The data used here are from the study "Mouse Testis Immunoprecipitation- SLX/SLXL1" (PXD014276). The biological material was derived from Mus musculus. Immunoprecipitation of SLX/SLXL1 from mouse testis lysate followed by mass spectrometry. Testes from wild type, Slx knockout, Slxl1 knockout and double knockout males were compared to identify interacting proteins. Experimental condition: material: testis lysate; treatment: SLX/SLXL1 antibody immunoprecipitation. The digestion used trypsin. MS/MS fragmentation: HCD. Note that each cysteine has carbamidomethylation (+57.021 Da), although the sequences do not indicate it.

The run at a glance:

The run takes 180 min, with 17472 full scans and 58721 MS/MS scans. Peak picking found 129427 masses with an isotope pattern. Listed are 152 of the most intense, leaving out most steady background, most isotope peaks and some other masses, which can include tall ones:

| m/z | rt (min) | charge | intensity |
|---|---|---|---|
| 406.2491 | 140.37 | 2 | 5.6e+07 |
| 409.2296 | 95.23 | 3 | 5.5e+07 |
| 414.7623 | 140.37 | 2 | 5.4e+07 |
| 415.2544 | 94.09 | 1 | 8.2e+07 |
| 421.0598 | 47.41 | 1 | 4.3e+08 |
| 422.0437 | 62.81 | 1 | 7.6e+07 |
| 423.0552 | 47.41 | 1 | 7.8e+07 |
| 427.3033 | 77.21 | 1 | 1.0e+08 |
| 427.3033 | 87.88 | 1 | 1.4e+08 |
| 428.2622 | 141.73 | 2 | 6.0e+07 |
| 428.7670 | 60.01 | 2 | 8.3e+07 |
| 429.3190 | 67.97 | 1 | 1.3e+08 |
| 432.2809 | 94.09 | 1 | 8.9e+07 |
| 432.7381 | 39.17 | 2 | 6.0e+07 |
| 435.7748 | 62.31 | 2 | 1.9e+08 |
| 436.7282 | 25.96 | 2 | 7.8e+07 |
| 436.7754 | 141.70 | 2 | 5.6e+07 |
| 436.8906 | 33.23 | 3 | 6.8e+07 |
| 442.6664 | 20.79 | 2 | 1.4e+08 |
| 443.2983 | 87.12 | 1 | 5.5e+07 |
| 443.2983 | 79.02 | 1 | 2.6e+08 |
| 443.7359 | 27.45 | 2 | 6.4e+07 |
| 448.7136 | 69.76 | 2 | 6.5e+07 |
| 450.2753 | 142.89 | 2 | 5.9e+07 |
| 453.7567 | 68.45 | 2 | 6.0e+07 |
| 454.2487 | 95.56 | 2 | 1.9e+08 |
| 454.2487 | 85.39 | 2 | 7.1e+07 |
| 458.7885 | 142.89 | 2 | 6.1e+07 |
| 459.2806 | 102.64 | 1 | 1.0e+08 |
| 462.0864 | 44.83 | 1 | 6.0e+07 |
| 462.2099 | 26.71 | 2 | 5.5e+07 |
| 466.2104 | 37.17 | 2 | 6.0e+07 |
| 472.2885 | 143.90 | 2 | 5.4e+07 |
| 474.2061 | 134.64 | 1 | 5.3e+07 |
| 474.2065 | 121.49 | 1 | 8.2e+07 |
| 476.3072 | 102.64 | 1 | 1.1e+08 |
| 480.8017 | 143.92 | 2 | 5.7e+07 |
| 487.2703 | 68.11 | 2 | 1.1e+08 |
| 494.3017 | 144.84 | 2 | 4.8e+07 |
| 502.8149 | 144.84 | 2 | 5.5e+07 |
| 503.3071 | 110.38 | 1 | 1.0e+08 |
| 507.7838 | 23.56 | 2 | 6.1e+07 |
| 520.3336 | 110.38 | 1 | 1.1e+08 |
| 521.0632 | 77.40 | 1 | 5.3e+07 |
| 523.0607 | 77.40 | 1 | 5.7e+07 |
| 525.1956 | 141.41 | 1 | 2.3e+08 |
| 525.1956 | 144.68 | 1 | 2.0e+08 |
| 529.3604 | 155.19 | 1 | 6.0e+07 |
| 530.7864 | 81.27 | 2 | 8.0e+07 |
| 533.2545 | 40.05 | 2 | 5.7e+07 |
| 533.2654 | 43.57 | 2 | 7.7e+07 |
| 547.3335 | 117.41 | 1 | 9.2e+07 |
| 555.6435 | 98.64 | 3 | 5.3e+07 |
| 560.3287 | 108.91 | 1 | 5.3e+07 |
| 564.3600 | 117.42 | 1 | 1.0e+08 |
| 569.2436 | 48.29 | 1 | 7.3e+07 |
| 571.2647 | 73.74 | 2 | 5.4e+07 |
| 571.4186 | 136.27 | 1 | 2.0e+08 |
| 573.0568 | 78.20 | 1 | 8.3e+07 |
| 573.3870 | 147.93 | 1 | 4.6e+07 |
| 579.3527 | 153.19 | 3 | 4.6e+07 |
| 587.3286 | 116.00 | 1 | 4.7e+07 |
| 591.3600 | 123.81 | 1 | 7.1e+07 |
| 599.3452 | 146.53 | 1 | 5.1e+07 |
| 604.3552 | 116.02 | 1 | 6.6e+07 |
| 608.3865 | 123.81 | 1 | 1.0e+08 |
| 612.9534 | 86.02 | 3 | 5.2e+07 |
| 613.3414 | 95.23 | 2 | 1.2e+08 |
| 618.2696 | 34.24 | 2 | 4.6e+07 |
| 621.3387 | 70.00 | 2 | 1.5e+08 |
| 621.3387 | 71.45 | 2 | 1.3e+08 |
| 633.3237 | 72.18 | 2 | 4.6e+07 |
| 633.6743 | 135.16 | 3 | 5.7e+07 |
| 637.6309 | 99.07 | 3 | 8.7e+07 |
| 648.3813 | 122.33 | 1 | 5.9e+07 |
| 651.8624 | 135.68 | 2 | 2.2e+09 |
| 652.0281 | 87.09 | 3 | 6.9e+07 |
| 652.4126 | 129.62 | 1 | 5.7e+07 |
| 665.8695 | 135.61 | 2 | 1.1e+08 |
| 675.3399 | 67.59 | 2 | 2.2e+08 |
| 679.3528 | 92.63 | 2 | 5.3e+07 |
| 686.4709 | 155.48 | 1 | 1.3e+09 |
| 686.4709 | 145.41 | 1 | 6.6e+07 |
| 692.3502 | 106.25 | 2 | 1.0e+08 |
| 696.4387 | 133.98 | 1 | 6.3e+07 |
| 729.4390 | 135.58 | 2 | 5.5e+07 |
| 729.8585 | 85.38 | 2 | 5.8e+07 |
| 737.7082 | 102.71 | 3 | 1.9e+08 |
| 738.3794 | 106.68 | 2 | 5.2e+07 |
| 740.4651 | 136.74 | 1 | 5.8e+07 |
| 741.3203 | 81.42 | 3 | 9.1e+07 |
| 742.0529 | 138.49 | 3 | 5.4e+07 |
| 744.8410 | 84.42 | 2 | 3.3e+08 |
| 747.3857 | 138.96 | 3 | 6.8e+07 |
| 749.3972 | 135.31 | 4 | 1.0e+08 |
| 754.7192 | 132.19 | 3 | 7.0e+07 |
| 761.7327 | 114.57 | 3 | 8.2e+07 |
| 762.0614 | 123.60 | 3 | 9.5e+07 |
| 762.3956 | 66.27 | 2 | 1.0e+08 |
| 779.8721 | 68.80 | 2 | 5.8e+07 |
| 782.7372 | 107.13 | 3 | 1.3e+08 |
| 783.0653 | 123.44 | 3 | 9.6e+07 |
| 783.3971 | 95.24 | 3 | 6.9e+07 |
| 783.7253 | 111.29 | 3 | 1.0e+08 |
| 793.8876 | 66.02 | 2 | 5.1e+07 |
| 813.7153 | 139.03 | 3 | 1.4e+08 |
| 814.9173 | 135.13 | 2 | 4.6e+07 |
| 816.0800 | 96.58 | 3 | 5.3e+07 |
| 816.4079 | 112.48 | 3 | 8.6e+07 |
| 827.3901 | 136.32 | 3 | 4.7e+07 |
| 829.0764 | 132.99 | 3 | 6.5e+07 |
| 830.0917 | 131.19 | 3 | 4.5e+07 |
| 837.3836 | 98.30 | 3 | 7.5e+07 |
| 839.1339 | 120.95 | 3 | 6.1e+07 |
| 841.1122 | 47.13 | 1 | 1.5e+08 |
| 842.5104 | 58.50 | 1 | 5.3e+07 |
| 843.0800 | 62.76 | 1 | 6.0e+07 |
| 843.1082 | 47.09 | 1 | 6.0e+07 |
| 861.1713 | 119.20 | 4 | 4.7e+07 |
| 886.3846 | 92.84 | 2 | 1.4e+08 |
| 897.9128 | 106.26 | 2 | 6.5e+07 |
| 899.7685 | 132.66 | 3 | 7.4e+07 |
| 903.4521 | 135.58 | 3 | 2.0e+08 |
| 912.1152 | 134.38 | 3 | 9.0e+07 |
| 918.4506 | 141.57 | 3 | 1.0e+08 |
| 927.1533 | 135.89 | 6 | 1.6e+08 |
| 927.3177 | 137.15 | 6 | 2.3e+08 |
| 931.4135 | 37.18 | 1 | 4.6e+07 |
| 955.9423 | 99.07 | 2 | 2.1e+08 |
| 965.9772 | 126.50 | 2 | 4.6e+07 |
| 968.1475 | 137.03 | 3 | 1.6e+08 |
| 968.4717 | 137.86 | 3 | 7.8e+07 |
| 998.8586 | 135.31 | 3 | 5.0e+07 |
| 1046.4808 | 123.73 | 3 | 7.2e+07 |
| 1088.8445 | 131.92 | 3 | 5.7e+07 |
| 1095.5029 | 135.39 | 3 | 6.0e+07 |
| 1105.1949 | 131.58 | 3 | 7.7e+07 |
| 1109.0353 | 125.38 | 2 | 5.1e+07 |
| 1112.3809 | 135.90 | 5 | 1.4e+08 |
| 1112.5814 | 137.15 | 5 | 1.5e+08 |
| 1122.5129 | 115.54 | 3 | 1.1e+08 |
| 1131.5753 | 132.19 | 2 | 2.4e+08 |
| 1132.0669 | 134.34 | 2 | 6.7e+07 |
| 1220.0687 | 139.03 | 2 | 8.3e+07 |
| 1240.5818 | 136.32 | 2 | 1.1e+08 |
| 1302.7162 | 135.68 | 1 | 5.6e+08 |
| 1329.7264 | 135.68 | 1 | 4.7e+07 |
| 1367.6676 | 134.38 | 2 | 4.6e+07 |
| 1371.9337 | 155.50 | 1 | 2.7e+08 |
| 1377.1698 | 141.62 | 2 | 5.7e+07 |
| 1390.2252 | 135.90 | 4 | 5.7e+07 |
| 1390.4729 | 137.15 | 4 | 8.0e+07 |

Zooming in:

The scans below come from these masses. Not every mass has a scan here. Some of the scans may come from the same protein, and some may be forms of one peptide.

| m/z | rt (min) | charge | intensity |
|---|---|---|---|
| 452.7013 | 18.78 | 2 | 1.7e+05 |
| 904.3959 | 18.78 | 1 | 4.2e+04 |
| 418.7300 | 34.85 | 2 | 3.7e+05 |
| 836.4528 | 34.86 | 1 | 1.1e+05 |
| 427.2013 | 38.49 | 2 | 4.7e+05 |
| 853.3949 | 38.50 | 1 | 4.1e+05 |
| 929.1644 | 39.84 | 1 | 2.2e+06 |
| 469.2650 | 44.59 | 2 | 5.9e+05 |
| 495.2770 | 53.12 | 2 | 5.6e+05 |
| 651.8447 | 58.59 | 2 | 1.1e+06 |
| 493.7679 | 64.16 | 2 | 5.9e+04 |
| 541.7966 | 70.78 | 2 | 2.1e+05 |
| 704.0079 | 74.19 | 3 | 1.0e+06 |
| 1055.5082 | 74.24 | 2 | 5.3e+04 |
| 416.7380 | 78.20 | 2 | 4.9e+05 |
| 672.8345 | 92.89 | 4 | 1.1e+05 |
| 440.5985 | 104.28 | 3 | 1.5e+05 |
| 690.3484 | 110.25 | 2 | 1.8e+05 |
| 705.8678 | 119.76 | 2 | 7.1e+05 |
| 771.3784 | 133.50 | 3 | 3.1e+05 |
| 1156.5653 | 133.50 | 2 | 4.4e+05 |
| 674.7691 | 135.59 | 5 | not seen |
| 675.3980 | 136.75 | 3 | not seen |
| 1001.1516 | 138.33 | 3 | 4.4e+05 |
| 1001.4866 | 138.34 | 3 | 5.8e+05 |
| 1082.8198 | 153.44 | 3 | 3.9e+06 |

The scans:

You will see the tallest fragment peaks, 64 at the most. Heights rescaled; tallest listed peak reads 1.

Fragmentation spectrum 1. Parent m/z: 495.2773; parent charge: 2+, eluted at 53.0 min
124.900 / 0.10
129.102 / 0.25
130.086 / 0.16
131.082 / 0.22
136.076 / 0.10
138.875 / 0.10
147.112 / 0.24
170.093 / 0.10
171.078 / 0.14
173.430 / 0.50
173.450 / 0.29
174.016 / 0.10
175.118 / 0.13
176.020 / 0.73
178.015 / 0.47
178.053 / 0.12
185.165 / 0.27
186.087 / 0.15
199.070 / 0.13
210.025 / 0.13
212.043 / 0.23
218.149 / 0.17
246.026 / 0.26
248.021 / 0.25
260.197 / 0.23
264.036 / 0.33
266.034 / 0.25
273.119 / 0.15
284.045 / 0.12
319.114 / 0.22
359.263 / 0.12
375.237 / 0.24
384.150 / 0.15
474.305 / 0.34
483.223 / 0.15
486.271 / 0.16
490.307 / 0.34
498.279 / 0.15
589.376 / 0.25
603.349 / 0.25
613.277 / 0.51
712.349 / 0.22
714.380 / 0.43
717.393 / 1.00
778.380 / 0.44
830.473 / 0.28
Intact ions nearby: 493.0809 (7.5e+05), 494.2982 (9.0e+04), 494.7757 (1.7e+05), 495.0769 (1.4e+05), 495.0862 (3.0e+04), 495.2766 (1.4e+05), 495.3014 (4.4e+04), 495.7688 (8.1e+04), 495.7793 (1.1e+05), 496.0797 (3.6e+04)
Candidate sequences:
- QSGQVMVLK, probability 0.99
From: Dual specificity testis-specific protein kinase 1 (Tesk1, O70146)
Interpreted peaks: 129.10 -> y1-H2O, 130.09 -> y1-NH3, 147.11 -> y1, 199.07 -> b2-NH3, 260.20 -> y2, 273.12 -> b3, 359.26 -> y3, 384.15 -> b4-NH3, 483.22 -> b5-NH3, 486.27 -> p-H2O 2+, 490.31 -> y4, 589.38 -> y5, 613.28 -> b6-H2O, 712.35 -> b7-H2O

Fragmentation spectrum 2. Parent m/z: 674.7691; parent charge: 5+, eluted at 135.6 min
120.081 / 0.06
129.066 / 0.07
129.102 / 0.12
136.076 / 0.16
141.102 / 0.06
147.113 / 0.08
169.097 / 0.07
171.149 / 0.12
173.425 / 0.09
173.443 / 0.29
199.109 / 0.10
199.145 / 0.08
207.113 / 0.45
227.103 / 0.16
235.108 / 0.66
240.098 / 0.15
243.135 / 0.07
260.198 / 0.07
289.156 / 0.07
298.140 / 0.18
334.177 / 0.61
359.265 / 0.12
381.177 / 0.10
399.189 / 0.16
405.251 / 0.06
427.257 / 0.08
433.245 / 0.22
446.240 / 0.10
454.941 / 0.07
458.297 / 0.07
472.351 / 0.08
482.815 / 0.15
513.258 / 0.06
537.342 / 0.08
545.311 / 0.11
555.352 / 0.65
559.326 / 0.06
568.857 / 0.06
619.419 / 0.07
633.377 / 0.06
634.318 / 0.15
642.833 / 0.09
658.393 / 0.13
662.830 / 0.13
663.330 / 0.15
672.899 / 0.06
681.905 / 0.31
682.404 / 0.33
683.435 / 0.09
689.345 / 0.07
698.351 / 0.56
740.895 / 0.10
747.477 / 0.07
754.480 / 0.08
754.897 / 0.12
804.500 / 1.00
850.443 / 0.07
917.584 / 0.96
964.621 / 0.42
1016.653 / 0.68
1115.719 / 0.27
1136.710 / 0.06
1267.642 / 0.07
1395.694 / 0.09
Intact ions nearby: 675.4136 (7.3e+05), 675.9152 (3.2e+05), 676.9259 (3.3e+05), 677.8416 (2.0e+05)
Candidate sequences:
- APFTEITQHLEQILEQQPEATPLAKPPLTK with an M+1 precursor, probability 0.90
From: Dual specificity testis-specific protein kinase 1 (Tesk1, O70146)
Interpreted peaks: 120.08 -> imm(F), 129.10 -> y1-H2O, 141.10 -> a2, 147.11 -> y1, 169.10 -> b2, 298.14 -> internal PEA, 399.19 -> internal PEAT, 454.94 -> y13 3+, 458.30 -> y4, 482.82 -> y9 2+, 513.26 -> b9 2+, 537.34 -> y5-H2O, 555.35 -> y5, 568.86 -> y11 2+, 633.38 -> y12 2+, 634.32 -> b11 2+, 672.90 -> y13-H2O 2+, 681.91 -> y13 2+, 682.40 -> y13 2+ 13C, 689.35 -> b12-H2O 2+, 698.35 -> b12 2+, 754.48 -> y7, 754.90 -> b13 2+, 964.62 -> y9, 1136.71 -> y11, 1267.64 -> b11, 1395.69 -> b12

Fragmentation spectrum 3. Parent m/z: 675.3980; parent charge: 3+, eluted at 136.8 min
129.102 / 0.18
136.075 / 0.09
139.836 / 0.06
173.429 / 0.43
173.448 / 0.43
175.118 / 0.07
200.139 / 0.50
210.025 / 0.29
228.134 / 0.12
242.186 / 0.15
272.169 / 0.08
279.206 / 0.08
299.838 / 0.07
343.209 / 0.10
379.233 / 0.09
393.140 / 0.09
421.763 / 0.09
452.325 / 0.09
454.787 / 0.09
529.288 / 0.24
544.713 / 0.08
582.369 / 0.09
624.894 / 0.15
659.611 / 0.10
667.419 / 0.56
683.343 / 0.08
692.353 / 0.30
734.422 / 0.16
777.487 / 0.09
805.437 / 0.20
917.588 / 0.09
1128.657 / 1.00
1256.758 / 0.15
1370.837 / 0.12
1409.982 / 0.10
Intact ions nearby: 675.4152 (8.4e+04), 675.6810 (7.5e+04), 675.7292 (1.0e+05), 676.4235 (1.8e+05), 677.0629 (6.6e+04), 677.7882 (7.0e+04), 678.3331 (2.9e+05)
Candidate sequences:
- NIQAEVLKPLLLYWAPR, probability 0.99
From: Regulator of G-protein signaling 22 (Rgs22, G3UYX5)
Interpreted peaks: 136.08 -> imm(Y), 175.12 -> y1, 200.14 -> a2, 228.13 -> b2, 242.19 -> internal LK, 272.17 -> y2, 343.21 -> y3, 452.33 -> internal LKPL, 529.29 -> y4, 692.35 -> y5, 805.44 -> y6, 1128.66 -> y9, 1256.76 -> y10

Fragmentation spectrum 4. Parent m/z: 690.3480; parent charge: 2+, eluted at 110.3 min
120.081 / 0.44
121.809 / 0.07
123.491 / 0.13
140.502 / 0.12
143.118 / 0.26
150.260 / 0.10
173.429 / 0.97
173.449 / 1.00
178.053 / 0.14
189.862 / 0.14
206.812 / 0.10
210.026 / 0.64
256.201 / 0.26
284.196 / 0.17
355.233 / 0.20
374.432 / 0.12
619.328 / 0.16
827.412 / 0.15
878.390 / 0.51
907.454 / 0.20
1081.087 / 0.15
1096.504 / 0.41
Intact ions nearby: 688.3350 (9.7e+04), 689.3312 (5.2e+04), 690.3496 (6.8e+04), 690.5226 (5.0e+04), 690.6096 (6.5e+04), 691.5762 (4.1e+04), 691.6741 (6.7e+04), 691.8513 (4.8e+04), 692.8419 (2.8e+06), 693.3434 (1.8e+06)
Candidate sequences: no peptide assigned

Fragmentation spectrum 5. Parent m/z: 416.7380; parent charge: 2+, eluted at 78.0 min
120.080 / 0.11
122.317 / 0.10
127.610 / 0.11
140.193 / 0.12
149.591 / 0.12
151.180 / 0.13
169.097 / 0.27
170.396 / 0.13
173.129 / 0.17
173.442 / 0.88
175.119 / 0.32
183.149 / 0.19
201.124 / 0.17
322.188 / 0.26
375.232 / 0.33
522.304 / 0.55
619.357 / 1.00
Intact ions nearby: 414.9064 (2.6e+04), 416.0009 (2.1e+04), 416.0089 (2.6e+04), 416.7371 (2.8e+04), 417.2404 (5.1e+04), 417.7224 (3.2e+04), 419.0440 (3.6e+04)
Candidate sequences:
- VNPFSLR, probability 0.98
From: Dual specificity testis-specific protein kinase 1 (Tesk1, O70146)
Interpreted peaks: 120.08 -> imm(F), 173.13 -> internal SL-CO, 175.12 -> y1, 201.12 -> internal SL, 375.23 -> y3, 522.30 -> y4, 619.36 -> y5

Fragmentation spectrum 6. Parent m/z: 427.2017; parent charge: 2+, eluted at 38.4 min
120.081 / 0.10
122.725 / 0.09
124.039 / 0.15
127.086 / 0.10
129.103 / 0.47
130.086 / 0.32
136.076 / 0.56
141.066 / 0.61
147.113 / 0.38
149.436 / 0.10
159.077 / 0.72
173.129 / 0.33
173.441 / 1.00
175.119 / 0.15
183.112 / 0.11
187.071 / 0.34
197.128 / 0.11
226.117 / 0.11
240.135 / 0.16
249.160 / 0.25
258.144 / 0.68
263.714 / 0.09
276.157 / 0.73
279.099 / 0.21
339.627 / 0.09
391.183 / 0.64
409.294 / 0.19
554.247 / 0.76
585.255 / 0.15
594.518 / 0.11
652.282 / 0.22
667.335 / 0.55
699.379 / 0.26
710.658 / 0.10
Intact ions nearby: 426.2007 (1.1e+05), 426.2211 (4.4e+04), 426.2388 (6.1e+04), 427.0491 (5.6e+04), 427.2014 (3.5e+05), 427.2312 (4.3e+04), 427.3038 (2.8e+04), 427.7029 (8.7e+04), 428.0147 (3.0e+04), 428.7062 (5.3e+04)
Candidate sequences:
- GELYDEK, probability 0.99
From: Dual specificity testis-specific protein kinase 1 (Tesk1, O70146)
Interpreted peaks: 129.10 -> y1-H2O, 130.09 -> y1-NH3, 136.08 -> imm(Y), 147.11 -> y1, 159.08 -> a2, 187.07 -> b2, 258.14 -> y2-H2O, 276.16 -> y2, 279.10 -> internal YD, 391.18 -> y3, 554.25 -> y4, 667.34 -> y5

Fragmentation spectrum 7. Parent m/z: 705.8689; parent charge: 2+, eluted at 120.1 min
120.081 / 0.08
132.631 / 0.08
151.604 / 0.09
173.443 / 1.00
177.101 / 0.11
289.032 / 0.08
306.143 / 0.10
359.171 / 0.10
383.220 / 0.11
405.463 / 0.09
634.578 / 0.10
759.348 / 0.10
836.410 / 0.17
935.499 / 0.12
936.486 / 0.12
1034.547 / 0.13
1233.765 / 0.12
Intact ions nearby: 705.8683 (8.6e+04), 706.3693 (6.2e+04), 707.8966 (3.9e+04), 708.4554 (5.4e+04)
Candidate sequences:
- GFTAVVGDFGLAEK, probability 0.90
From: Dual specificity testis-specific protein kinase 1 (Tesk1, O70146)
Interpreted peaks: 120.08 -> imm(F), 177.10 -> a2, 306.14 -> b3, 359.17 -> b4-H2O, 836.41 -> y8, 935.50 -> y9, 1034.55 -> y10

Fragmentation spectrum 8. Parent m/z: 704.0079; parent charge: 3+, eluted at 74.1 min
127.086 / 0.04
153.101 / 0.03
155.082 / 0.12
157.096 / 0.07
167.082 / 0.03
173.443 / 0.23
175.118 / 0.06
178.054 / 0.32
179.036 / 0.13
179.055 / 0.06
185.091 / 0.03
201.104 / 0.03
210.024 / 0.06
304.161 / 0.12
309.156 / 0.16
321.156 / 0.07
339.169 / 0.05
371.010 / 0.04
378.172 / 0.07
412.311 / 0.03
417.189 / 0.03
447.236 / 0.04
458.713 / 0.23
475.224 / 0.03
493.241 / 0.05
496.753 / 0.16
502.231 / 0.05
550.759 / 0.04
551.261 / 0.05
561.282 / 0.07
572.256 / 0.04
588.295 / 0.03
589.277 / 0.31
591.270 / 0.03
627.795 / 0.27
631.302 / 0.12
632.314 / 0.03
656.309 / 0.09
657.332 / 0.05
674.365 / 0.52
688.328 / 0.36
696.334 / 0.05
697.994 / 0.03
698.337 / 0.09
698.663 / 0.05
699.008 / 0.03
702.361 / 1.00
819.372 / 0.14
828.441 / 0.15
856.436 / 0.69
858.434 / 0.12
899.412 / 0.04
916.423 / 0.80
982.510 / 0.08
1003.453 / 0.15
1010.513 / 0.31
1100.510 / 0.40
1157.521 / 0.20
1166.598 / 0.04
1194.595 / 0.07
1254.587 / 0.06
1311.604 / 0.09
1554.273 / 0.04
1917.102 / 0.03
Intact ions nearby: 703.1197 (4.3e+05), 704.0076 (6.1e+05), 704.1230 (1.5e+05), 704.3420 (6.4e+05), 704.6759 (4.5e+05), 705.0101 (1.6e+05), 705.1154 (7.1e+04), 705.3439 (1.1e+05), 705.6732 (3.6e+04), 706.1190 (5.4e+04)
Candidate sequences:
- RMETALPGPGPSPMGPTEER, probability 0.99
From: Dual specificity testis-specific protein kinase 1 (Tesk1, O70146)
Interpreted peaks: 127.09 -> internal PG-CO, 155.08 -> internal PG, 157.10 -> internal PS-CO, 167.08 -> internal PS-H2O, 175.12 -> y1, 185.09 -> internal PS, 304.16 -> y2, 309.16 -> internal PGPG, 339.17 -> internal PGPS, 417.19 -> b3, 458.71 -> y8 2+, 493.24 -> internal PGPGPS, 496.75 -> b10-H2O 2+, 502.23 -> y9 2+, 550.76 -> y10 2+, 551.26 -> y10 2+ 13C, 561.28 -> a5, 572.26 -> b5-NH3, 589.28 -> b5, 627.80 -> y12 2+, 631.30 -> y5, 656.31 -> y13 2+, 674.37 -> a6, 688.33 -> y6, 698.34 -> p-NH3 3+, 702.36 -> b6, 819.37 -> y7, 828.44 -> a8, 856.44 -> b8, 916.42 -> y8, 982.51 -> a10, 1003.45 -> y9, 1010.51 -> b10, 1100.51 -> y10, 1157.52 -> y11, 1166.60 -> a12, 1194.60 -> b12, 1254.59 -> y12, 1311.60 -> y13

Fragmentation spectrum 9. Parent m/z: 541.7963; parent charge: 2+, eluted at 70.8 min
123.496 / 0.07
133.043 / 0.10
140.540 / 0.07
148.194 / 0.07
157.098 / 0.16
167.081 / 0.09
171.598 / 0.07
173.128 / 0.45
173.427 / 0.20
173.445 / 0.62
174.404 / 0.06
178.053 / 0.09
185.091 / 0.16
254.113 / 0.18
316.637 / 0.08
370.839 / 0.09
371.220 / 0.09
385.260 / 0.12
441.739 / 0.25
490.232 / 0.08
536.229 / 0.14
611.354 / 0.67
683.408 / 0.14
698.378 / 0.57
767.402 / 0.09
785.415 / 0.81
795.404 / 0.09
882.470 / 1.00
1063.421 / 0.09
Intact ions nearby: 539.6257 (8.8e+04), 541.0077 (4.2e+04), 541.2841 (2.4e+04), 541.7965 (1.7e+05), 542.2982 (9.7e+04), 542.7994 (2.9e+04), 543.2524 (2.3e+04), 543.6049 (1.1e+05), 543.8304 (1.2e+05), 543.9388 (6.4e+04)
Candidate sequences:
- SLPSSPELPR, probability 0.99
From: Dual specificity testis-specific protein kinase 1 (Tesk1, O70146)
Interpreted peaks: 157.10 -> internal PS-CO, 167.08 -> internal PS-H2O, 173.13 -> a2, 185.09 -> internal PS, 385.26 -> y3, 441.74 -> y8 2+, 611.35 -> y5, 698.38 -> y6, 767.40 -> y7-H2O, 785.42 -> y7, 882.47 -> y8

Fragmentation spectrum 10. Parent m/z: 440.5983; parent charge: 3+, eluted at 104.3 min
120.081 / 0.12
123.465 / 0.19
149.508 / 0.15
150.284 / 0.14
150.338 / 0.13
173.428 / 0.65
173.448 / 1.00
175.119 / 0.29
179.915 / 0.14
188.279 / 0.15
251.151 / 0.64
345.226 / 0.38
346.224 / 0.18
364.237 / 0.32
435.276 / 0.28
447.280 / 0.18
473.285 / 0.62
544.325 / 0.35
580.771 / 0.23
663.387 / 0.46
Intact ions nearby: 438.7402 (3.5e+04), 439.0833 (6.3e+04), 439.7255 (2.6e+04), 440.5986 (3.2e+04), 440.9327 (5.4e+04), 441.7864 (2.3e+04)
Candidate sequences:
- LHLALDIAQGLR, probability 0.99
From: Dual specificity testis-specific protein kinase 1 (Tesk1, O70146)
Interpreted peaks: 175.12 -> y1, 251.15 -> b2, 345.23 -> y3, 346.22 -> b3-H2O, 364.24 -> b3, 435.28 -> b4, 473.29 -> y4, 544.33 -> y5, 663.39 -> b6

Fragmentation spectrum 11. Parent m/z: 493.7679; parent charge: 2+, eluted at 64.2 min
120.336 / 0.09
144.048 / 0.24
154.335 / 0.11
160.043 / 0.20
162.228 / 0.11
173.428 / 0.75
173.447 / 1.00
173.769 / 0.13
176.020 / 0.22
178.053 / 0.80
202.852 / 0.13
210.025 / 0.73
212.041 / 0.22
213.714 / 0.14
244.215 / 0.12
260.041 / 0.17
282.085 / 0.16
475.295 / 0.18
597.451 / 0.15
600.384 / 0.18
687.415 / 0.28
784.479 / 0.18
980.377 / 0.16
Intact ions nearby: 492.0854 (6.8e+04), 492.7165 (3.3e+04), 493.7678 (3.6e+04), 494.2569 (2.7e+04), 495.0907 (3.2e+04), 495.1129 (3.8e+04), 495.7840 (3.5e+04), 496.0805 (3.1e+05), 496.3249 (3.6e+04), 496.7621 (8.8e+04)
Candidate sequences:
- DSPSQALLR, probability 0.90
From: Regulator of G-protein signaling 22 (Rgs22, G3UYX5)
Interpreted peaks: 600.38 -> y5, 687.42 -> y6, 784.48 -> y7

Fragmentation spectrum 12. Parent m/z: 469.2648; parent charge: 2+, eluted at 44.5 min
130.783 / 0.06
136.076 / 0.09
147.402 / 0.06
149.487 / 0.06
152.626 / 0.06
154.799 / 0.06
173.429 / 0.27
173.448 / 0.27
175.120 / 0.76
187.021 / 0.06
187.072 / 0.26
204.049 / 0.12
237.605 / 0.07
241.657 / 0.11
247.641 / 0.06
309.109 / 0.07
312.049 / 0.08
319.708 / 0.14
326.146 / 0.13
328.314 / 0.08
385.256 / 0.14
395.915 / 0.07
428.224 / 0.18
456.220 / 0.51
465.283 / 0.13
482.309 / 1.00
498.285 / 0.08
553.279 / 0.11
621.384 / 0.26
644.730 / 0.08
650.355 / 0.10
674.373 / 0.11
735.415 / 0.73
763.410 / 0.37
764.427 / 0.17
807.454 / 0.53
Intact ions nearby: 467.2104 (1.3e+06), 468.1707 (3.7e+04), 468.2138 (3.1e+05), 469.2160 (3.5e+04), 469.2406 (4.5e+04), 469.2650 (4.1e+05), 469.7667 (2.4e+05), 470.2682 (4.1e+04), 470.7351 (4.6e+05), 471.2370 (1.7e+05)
Candidate sequences:
- [Acetyl]-AGERPPLR, probability 0.98
From: Dual specificity testis-specific protein kinase 1 (Tesk1, O70146)
Interpreted peaks: 175.12 -> y1, 187.07 -> internal GE, 241.66 -> y4 2+, 319.71 -> y5 2+, 385.26 -> y3, 428.22 -> a4, 456.22 -> b4, 465.28 -> y4-NH3, 482.31 -> y4, 553.28 -> b5, 621.38 -> y5-NH3, 735.42 -> a7, 763.41 -> b7, 807.45 -> y7-NH3

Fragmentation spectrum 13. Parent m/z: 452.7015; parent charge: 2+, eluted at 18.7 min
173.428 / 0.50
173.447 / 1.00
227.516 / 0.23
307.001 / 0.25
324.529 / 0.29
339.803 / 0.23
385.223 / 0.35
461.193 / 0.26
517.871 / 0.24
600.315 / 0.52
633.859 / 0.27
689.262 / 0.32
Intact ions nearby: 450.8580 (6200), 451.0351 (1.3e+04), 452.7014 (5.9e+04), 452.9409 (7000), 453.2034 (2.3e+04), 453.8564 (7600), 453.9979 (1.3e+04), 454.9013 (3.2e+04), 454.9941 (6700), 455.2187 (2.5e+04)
Candidate sequences:
- GSCSQHTK, probability 0.90
From: Ly6/PLAUR domain containing 11 (Lypd11, Q8CFJ5)
Interpreted peaks: 385.22 -> y3, 600.32 -> y5

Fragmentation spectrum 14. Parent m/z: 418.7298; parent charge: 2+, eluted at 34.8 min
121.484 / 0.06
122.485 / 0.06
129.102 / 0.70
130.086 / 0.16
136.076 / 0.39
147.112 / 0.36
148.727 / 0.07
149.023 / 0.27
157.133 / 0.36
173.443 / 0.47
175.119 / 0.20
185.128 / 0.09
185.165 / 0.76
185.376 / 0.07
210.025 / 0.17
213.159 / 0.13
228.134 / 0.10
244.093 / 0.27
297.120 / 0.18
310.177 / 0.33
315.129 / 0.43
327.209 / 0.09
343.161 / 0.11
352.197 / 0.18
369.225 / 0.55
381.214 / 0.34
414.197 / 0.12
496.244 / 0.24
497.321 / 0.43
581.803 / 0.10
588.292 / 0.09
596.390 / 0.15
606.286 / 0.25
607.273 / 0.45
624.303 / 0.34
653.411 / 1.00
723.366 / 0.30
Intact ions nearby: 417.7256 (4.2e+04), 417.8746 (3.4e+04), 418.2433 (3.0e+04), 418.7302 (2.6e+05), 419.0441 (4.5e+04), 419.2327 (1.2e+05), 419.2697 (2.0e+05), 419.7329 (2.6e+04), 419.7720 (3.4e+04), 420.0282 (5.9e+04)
Candidate sequences:
- IVQDAYK, probability 0.99
From: NADP-dependent malic enzyme (Me1, P06801)
Interpreted peaks: 129.10 -> y1-H2O, 130.09 -> y1-NH3, 136.08 -> imm(Y), 147.11 -> y1, 185.17 -> a2, 213.16 -> b2, 310.18 -> y2, 315.13 -> internal QDA, 343.16 -> internal VQD, 381.21 -> y3, 414.20 -> internal VQDA, 496.24 -> y4, 606.29 -> y5-H2O, 607.27 -> y5-NH3, 624.30 -> y5, 723.37 -> y6

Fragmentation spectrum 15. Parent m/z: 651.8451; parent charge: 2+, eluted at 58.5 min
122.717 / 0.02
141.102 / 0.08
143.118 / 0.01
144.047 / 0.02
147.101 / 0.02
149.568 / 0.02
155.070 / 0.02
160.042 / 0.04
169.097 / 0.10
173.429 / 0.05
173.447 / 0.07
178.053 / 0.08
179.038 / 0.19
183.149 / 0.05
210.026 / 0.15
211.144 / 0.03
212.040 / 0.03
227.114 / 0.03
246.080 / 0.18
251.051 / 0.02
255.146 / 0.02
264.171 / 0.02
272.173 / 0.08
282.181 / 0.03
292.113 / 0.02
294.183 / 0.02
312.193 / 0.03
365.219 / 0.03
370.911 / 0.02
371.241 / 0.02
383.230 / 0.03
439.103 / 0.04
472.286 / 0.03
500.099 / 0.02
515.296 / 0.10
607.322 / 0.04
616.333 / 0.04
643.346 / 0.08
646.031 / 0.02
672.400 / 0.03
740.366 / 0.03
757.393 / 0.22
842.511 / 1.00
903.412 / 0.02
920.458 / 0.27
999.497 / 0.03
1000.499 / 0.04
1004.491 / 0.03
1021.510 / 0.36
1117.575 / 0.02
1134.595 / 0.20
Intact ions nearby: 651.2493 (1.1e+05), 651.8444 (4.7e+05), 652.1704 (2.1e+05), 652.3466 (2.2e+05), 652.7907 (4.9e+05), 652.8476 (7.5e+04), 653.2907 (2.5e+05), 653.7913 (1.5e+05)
Candidate sequences:
- APLTYNQGSVPR, probability 0.99
From: Dual specificity testis-specific protein kinase 1 (Tesk1, O70146)
Interpreted peaks: 141.10 -> a2, 169.10 -> b2, 183.15 -> internal PL-CO, 211.14 -> internal PL, 255.15 -> y2-NH3, 264.17 -> b3-H2O, 272.17 -> y2, 282.18 -> b3, 294.18 -> internal PLT-H2O, 312.19 -> internal PLT, 365.22 -> b4-H2O, 371.24 -> y3, 383.23 -> b4, 515.30 -> y5, 607.32 -> y11-H2O 2+, 616.33 -> y11 2+, 643.35 -> y6, 740.37 -> y7-NH3, 757.39 -> y7, 920.46 -> y8, 1004.49 -> y9-NH3, 1021.51 -> y9, 1117.58 -> y10-NH3, 1134.60 -> y10

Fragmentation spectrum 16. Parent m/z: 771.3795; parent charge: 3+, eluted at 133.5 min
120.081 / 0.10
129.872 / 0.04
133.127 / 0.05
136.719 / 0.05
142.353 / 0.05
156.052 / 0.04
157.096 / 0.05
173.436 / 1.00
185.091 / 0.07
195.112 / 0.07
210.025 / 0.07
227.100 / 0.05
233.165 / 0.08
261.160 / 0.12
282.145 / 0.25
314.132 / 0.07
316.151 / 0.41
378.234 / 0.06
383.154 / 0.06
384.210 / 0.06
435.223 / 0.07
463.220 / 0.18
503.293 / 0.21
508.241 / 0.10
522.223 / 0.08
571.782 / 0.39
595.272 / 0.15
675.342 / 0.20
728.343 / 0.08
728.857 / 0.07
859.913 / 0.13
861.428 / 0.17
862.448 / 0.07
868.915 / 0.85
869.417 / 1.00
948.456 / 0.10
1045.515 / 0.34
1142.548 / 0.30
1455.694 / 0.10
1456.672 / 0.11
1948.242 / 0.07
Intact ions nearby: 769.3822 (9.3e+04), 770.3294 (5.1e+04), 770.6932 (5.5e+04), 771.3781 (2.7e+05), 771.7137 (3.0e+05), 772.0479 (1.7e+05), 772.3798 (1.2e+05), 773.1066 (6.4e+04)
Candidate sequences:
- SDLFLPPSPESPPSWGDNLTR, probability 0.99
From: Dual specificity testis-specific protein kinase 1 (Tesk1, O70146)
Interpreted peaks: 120.08 -> imm(F), 157.10 -> internal PS-CO, 185.09 -> internal PS, 195.11 -> internal PP, 233.17 -> internal LF-CO, 261.16 -> internal LF, 282.15 -> internal PPS, 314.13 -> internal SPE, 316.15 -> b3, 435.22 -> a4, 463.22 -> b4, 503.29 -> y4, 508.24 -> internal PPSPE, 571.78 -> y10 2+, 595.27 -> internal PPSPES, 675.34 -> y6, 728.34 -> y13 2+, 859.91 -> y16-H2O 2+, 861.43 -> y7, 868.92 -> y16 2+, 869.42 -> y16 2+ 13C, 948.46 -> y8, 1045.52 -> y9, 1142.55 -> y10, 1455.69 -> y13

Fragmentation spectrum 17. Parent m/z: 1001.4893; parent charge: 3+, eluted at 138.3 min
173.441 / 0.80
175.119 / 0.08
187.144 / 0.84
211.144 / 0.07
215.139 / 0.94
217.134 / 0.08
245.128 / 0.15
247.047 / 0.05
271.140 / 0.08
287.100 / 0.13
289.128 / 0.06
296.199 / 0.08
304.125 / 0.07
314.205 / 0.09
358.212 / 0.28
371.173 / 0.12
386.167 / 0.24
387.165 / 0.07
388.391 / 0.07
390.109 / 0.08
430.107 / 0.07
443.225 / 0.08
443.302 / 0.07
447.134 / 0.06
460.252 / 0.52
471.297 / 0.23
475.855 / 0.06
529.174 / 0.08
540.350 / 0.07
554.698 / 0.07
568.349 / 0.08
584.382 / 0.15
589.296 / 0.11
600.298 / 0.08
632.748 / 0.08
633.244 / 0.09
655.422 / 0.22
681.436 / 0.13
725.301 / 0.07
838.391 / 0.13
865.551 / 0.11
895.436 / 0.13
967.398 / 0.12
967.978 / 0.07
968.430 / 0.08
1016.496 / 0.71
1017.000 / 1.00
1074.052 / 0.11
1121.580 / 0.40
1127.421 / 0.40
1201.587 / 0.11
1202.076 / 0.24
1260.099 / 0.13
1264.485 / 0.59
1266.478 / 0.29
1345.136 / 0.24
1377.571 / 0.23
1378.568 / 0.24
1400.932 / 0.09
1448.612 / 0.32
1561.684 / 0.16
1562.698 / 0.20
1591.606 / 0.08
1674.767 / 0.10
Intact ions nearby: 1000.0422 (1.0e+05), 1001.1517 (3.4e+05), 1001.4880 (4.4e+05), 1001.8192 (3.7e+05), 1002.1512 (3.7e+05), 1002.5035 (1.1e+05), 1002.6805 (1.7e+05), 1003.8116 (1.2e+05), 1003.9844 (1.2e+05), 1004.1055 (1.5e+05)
Candidate sequences:
- TLVGNDCPLPFLLLAIHCCSMEPSTR with an M+1 precursor, probability 0.99
From: Dual specificity testis-specific protein kinase 1 (Tesk1, O70146)
Interpreted peaks: 175.12 -> y1, 187.14 -> a2, 211.14 -> internal PL, 215.14 -> b2, 217.13 -> internal PF-CO, 245.13 -> internal PF, 271.14 -> internal VGN, 287.10 -> internal GND, 296.20 -> b3-H2O, 314.21 -> b3, 358.21 -> internal LPF, 371.17 -> internal CPL, 386.17 -> internal VGND, 390.11 -> internal NDC, 443.23 -> y4-NH3, 460.25 -> y4, 471.30 -> internal LPFL, 568.35 -> internal PLPFL, 584.38 -> internal PFLLL, 589.30 -> y5, 600.30 -> b6, 632.75 -> y10 2+, 655.42 -> internal PFLLLA, 681.44 -> internal PLPFLL, 967.40 -> y8, 967.98 -> y16 2+, 1016.50 -> y17 2+, 1017.00 -> y17 2+ 13C, 1121.58 -> y19 2+, 1127.42 -> y9, 1201.59 -> y20 2+, 1264.49 -> y10, 1377.57 -> y11, 1378.57 -> y11 13C, 1448.61 -> y12, 1561.68 -> y13, 1562.70 -> y13 13C, 1674.77 -> y14

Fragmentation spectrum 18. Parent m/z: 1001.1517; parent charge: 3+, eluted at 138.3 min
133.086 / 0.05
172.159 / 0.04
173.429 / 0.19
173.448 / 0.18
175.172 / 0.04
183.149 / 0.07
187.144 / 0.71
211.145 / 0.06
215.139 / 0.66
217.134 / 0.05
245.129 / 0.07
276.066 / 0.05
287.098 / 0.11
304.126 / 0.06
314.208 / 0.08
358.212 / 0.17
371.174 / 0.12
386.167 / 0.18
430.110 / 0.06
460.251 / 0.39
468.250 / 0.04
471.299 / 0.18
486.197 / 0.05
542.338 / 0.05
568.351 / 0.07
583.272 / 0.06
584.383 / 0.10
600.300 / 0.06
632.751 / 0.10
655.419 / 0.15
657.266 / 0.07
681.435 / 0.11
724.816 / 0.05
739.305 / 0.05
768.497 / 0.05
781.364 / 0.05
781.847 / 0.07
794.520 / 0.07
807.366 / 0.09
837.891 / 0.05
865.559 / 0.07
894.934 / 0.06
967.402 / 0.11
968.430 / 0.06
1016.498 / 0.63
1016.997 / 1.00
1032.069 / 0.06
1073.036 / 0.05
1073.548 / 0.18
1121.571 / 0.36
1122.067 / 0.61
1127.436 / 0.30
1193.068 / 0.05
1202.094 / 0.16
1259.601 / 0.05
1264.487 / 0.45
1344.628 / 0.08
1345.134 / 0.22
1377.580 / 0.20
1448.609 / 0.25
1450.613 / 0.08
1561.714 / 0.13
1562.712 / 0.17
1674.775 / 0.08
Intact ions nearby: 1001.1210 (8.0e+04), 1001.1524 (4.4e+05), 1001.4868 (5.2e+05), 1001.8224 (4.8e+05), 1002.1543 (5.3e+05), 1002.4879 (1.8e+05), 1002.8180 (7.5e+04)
Candidate sequences:
- TLVGNDCPLPFLLLAIHCCSMEPSTR, probability 0.99
From: Dual specificity testis-specific protein kinase 1 (Tesk1, O70146)
Interpreted peaks: 183.15 -> internal PL-CO, 187.14 -> a2, 211.15 -> internal PL, 215.14 -> b2, 217.13 -> internal PF-CO, 245.13 -> internal PF, 276.07 -> internal DC, 287.10 -> internal GND, 314.21 -> b3, 358.21 -> internal LPF, 371.17 -> internal CPL, 386.17 -> internal VGND, 460.25 -> y4, 468.25 -> b5-NH3, 471.30 -> internal LPFL, 568.35 -> internal PLPFL, 583.27 -> b6-NH3, 584.38 -> internal PFLLL, 600.30 -> b6, 632.75 -> y10 2+, 655.42 -> internal PFLLLA, 681.44 -> internal PLPFLL, 724.82 -> y12 2+, 781.36 -> y13 2+, 807.37 -> y7, 837.89 -> y14 2+, 967.40 -> y8, 1016.50 -> y17 2+, 1017.00 -> y17 2+ 13C, 1073.04 -> y18 2+, 1121.57 -> y19 2+, 1122.07 -> y19 2+ 13C, 1127.44 -> y9, 1193.07 -> y20-NH3 2+, 1264.49 -> y10, 1344.63 -> y23 2+, 1345.13 -> y23 2+ 13C, 1377.58 -> y11, 1448.61 -> y12, 1561.71 -> y13, 1562.71 -> y13 13C, 1674.78 -> y14

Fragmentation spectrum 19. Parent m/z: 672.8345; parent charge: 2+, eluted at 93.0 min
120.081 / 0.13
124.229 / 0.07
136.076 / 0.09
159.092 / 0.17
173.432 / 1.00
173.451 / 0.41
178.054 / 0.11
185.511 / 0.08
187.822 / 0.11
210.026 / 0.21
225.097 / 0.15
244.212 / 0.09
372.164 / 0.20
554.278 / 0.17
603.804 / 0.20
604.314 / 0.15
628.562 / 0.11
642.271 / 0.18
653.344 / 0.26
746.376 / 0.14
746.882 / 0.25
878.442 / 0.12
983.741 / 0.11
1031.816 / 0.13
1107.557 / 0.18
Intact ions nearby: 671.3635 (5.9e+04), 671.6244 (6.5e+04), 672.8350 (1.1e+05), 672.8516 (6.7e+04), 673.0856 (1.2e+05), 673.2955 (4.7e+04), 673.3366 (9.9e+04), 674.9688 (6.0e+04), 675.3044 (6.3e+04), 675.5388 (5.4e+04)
Candidate sequences: unknown

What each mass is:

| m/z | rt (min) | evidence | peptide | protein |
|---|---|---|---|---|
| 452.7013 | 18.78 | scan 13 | GSCSQHTK | Lypd11 |
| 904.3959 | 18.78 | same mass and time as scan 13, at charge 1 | GSCSQHTK | Lypd11 |
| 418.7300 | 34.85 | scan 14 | IVQDAYK | Me1 |
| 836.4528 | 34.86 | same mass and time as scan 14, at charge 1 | IVQDAYK | Me1 |
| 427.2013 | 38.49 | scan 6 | GELYDEK | Tesk1 |
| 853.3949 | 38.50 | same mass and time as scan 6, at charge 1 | GELYDEK | Tesk1 |
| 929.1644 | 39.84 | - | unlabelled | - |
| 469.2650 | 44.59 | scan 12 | [Acetyl]-AGERPPLR | Tesk1 |
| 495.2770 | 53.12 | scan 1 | QSGQVMVLK | Tesk1 |
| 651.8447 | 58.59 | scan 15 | APLTYNQGSVPR | Tesk1 |
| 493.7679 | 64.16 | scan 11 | DSPSQALLR | Rgs22 |
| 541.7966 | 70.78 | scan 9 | SLPSSPELPR | Tesk1 |
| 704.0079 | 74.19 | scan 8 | RMETALPGPGPSPMGPTEER | Tesk1 |
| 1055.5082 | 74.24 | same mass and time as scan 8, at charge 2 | RMETALPGPGPSPMGPTEER | Tesk1 |
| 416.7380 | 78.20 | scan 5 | VNPFSLR | Tesk1 |
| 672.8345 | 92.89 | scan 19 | unlabelled | - |
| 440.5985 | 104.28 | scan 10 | LHLALDIAQGLR | Tesk1 |
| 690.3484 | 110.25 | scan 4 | unlabelled | - |
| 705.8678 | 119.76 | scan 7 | GFTAVVGDFGLAEK | Tesk1 |
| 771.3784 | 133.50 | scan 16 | SDLFLPPSPESPPSWGDNLTR | Tesk1 |
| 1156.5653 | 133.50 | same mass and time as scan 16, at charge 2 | SDLFLPPSPESPPSWGDNLTR | Tesk1 |
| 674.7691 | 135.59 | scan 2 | APFTEITQHLEQILEQQPEATPLAKPPLTK with an M+1 precursor | Tesk1 |
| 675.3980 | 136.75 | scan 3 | NIQAEVLKPLLLYWAPR | Rgs22 |
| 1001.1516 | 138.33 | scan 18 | TLVGNDCPLPFLLLAIHCCSMEPSTR | Tesk1 |
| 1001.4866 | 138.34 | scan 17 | TLVGNDCPLPFLLLAIHCCSMEPSTR with an M+1 precursor | Tesk1 |
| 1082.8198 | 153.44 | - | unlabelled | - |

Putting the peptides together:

- Scans 1, 2, 5, 6, 7, 8, 9, 10, 12, 15, 16, 17 and 18: 12 peptides of Dual specificity testis-specific protein kinase 1 (Tesk1, O70146). These scans cover residues 2-9, 73-81, 148-159, 184-197, 226-232, 271-338, 357-384 and 439-468 of its 627 residues.
- Scans 3 and 11: 2 peptides of Regulator of G-protein signaling 22 (Rgs22, G3UYX5). These scans cover residues 278-286 and 487-503 of its 1258 residues.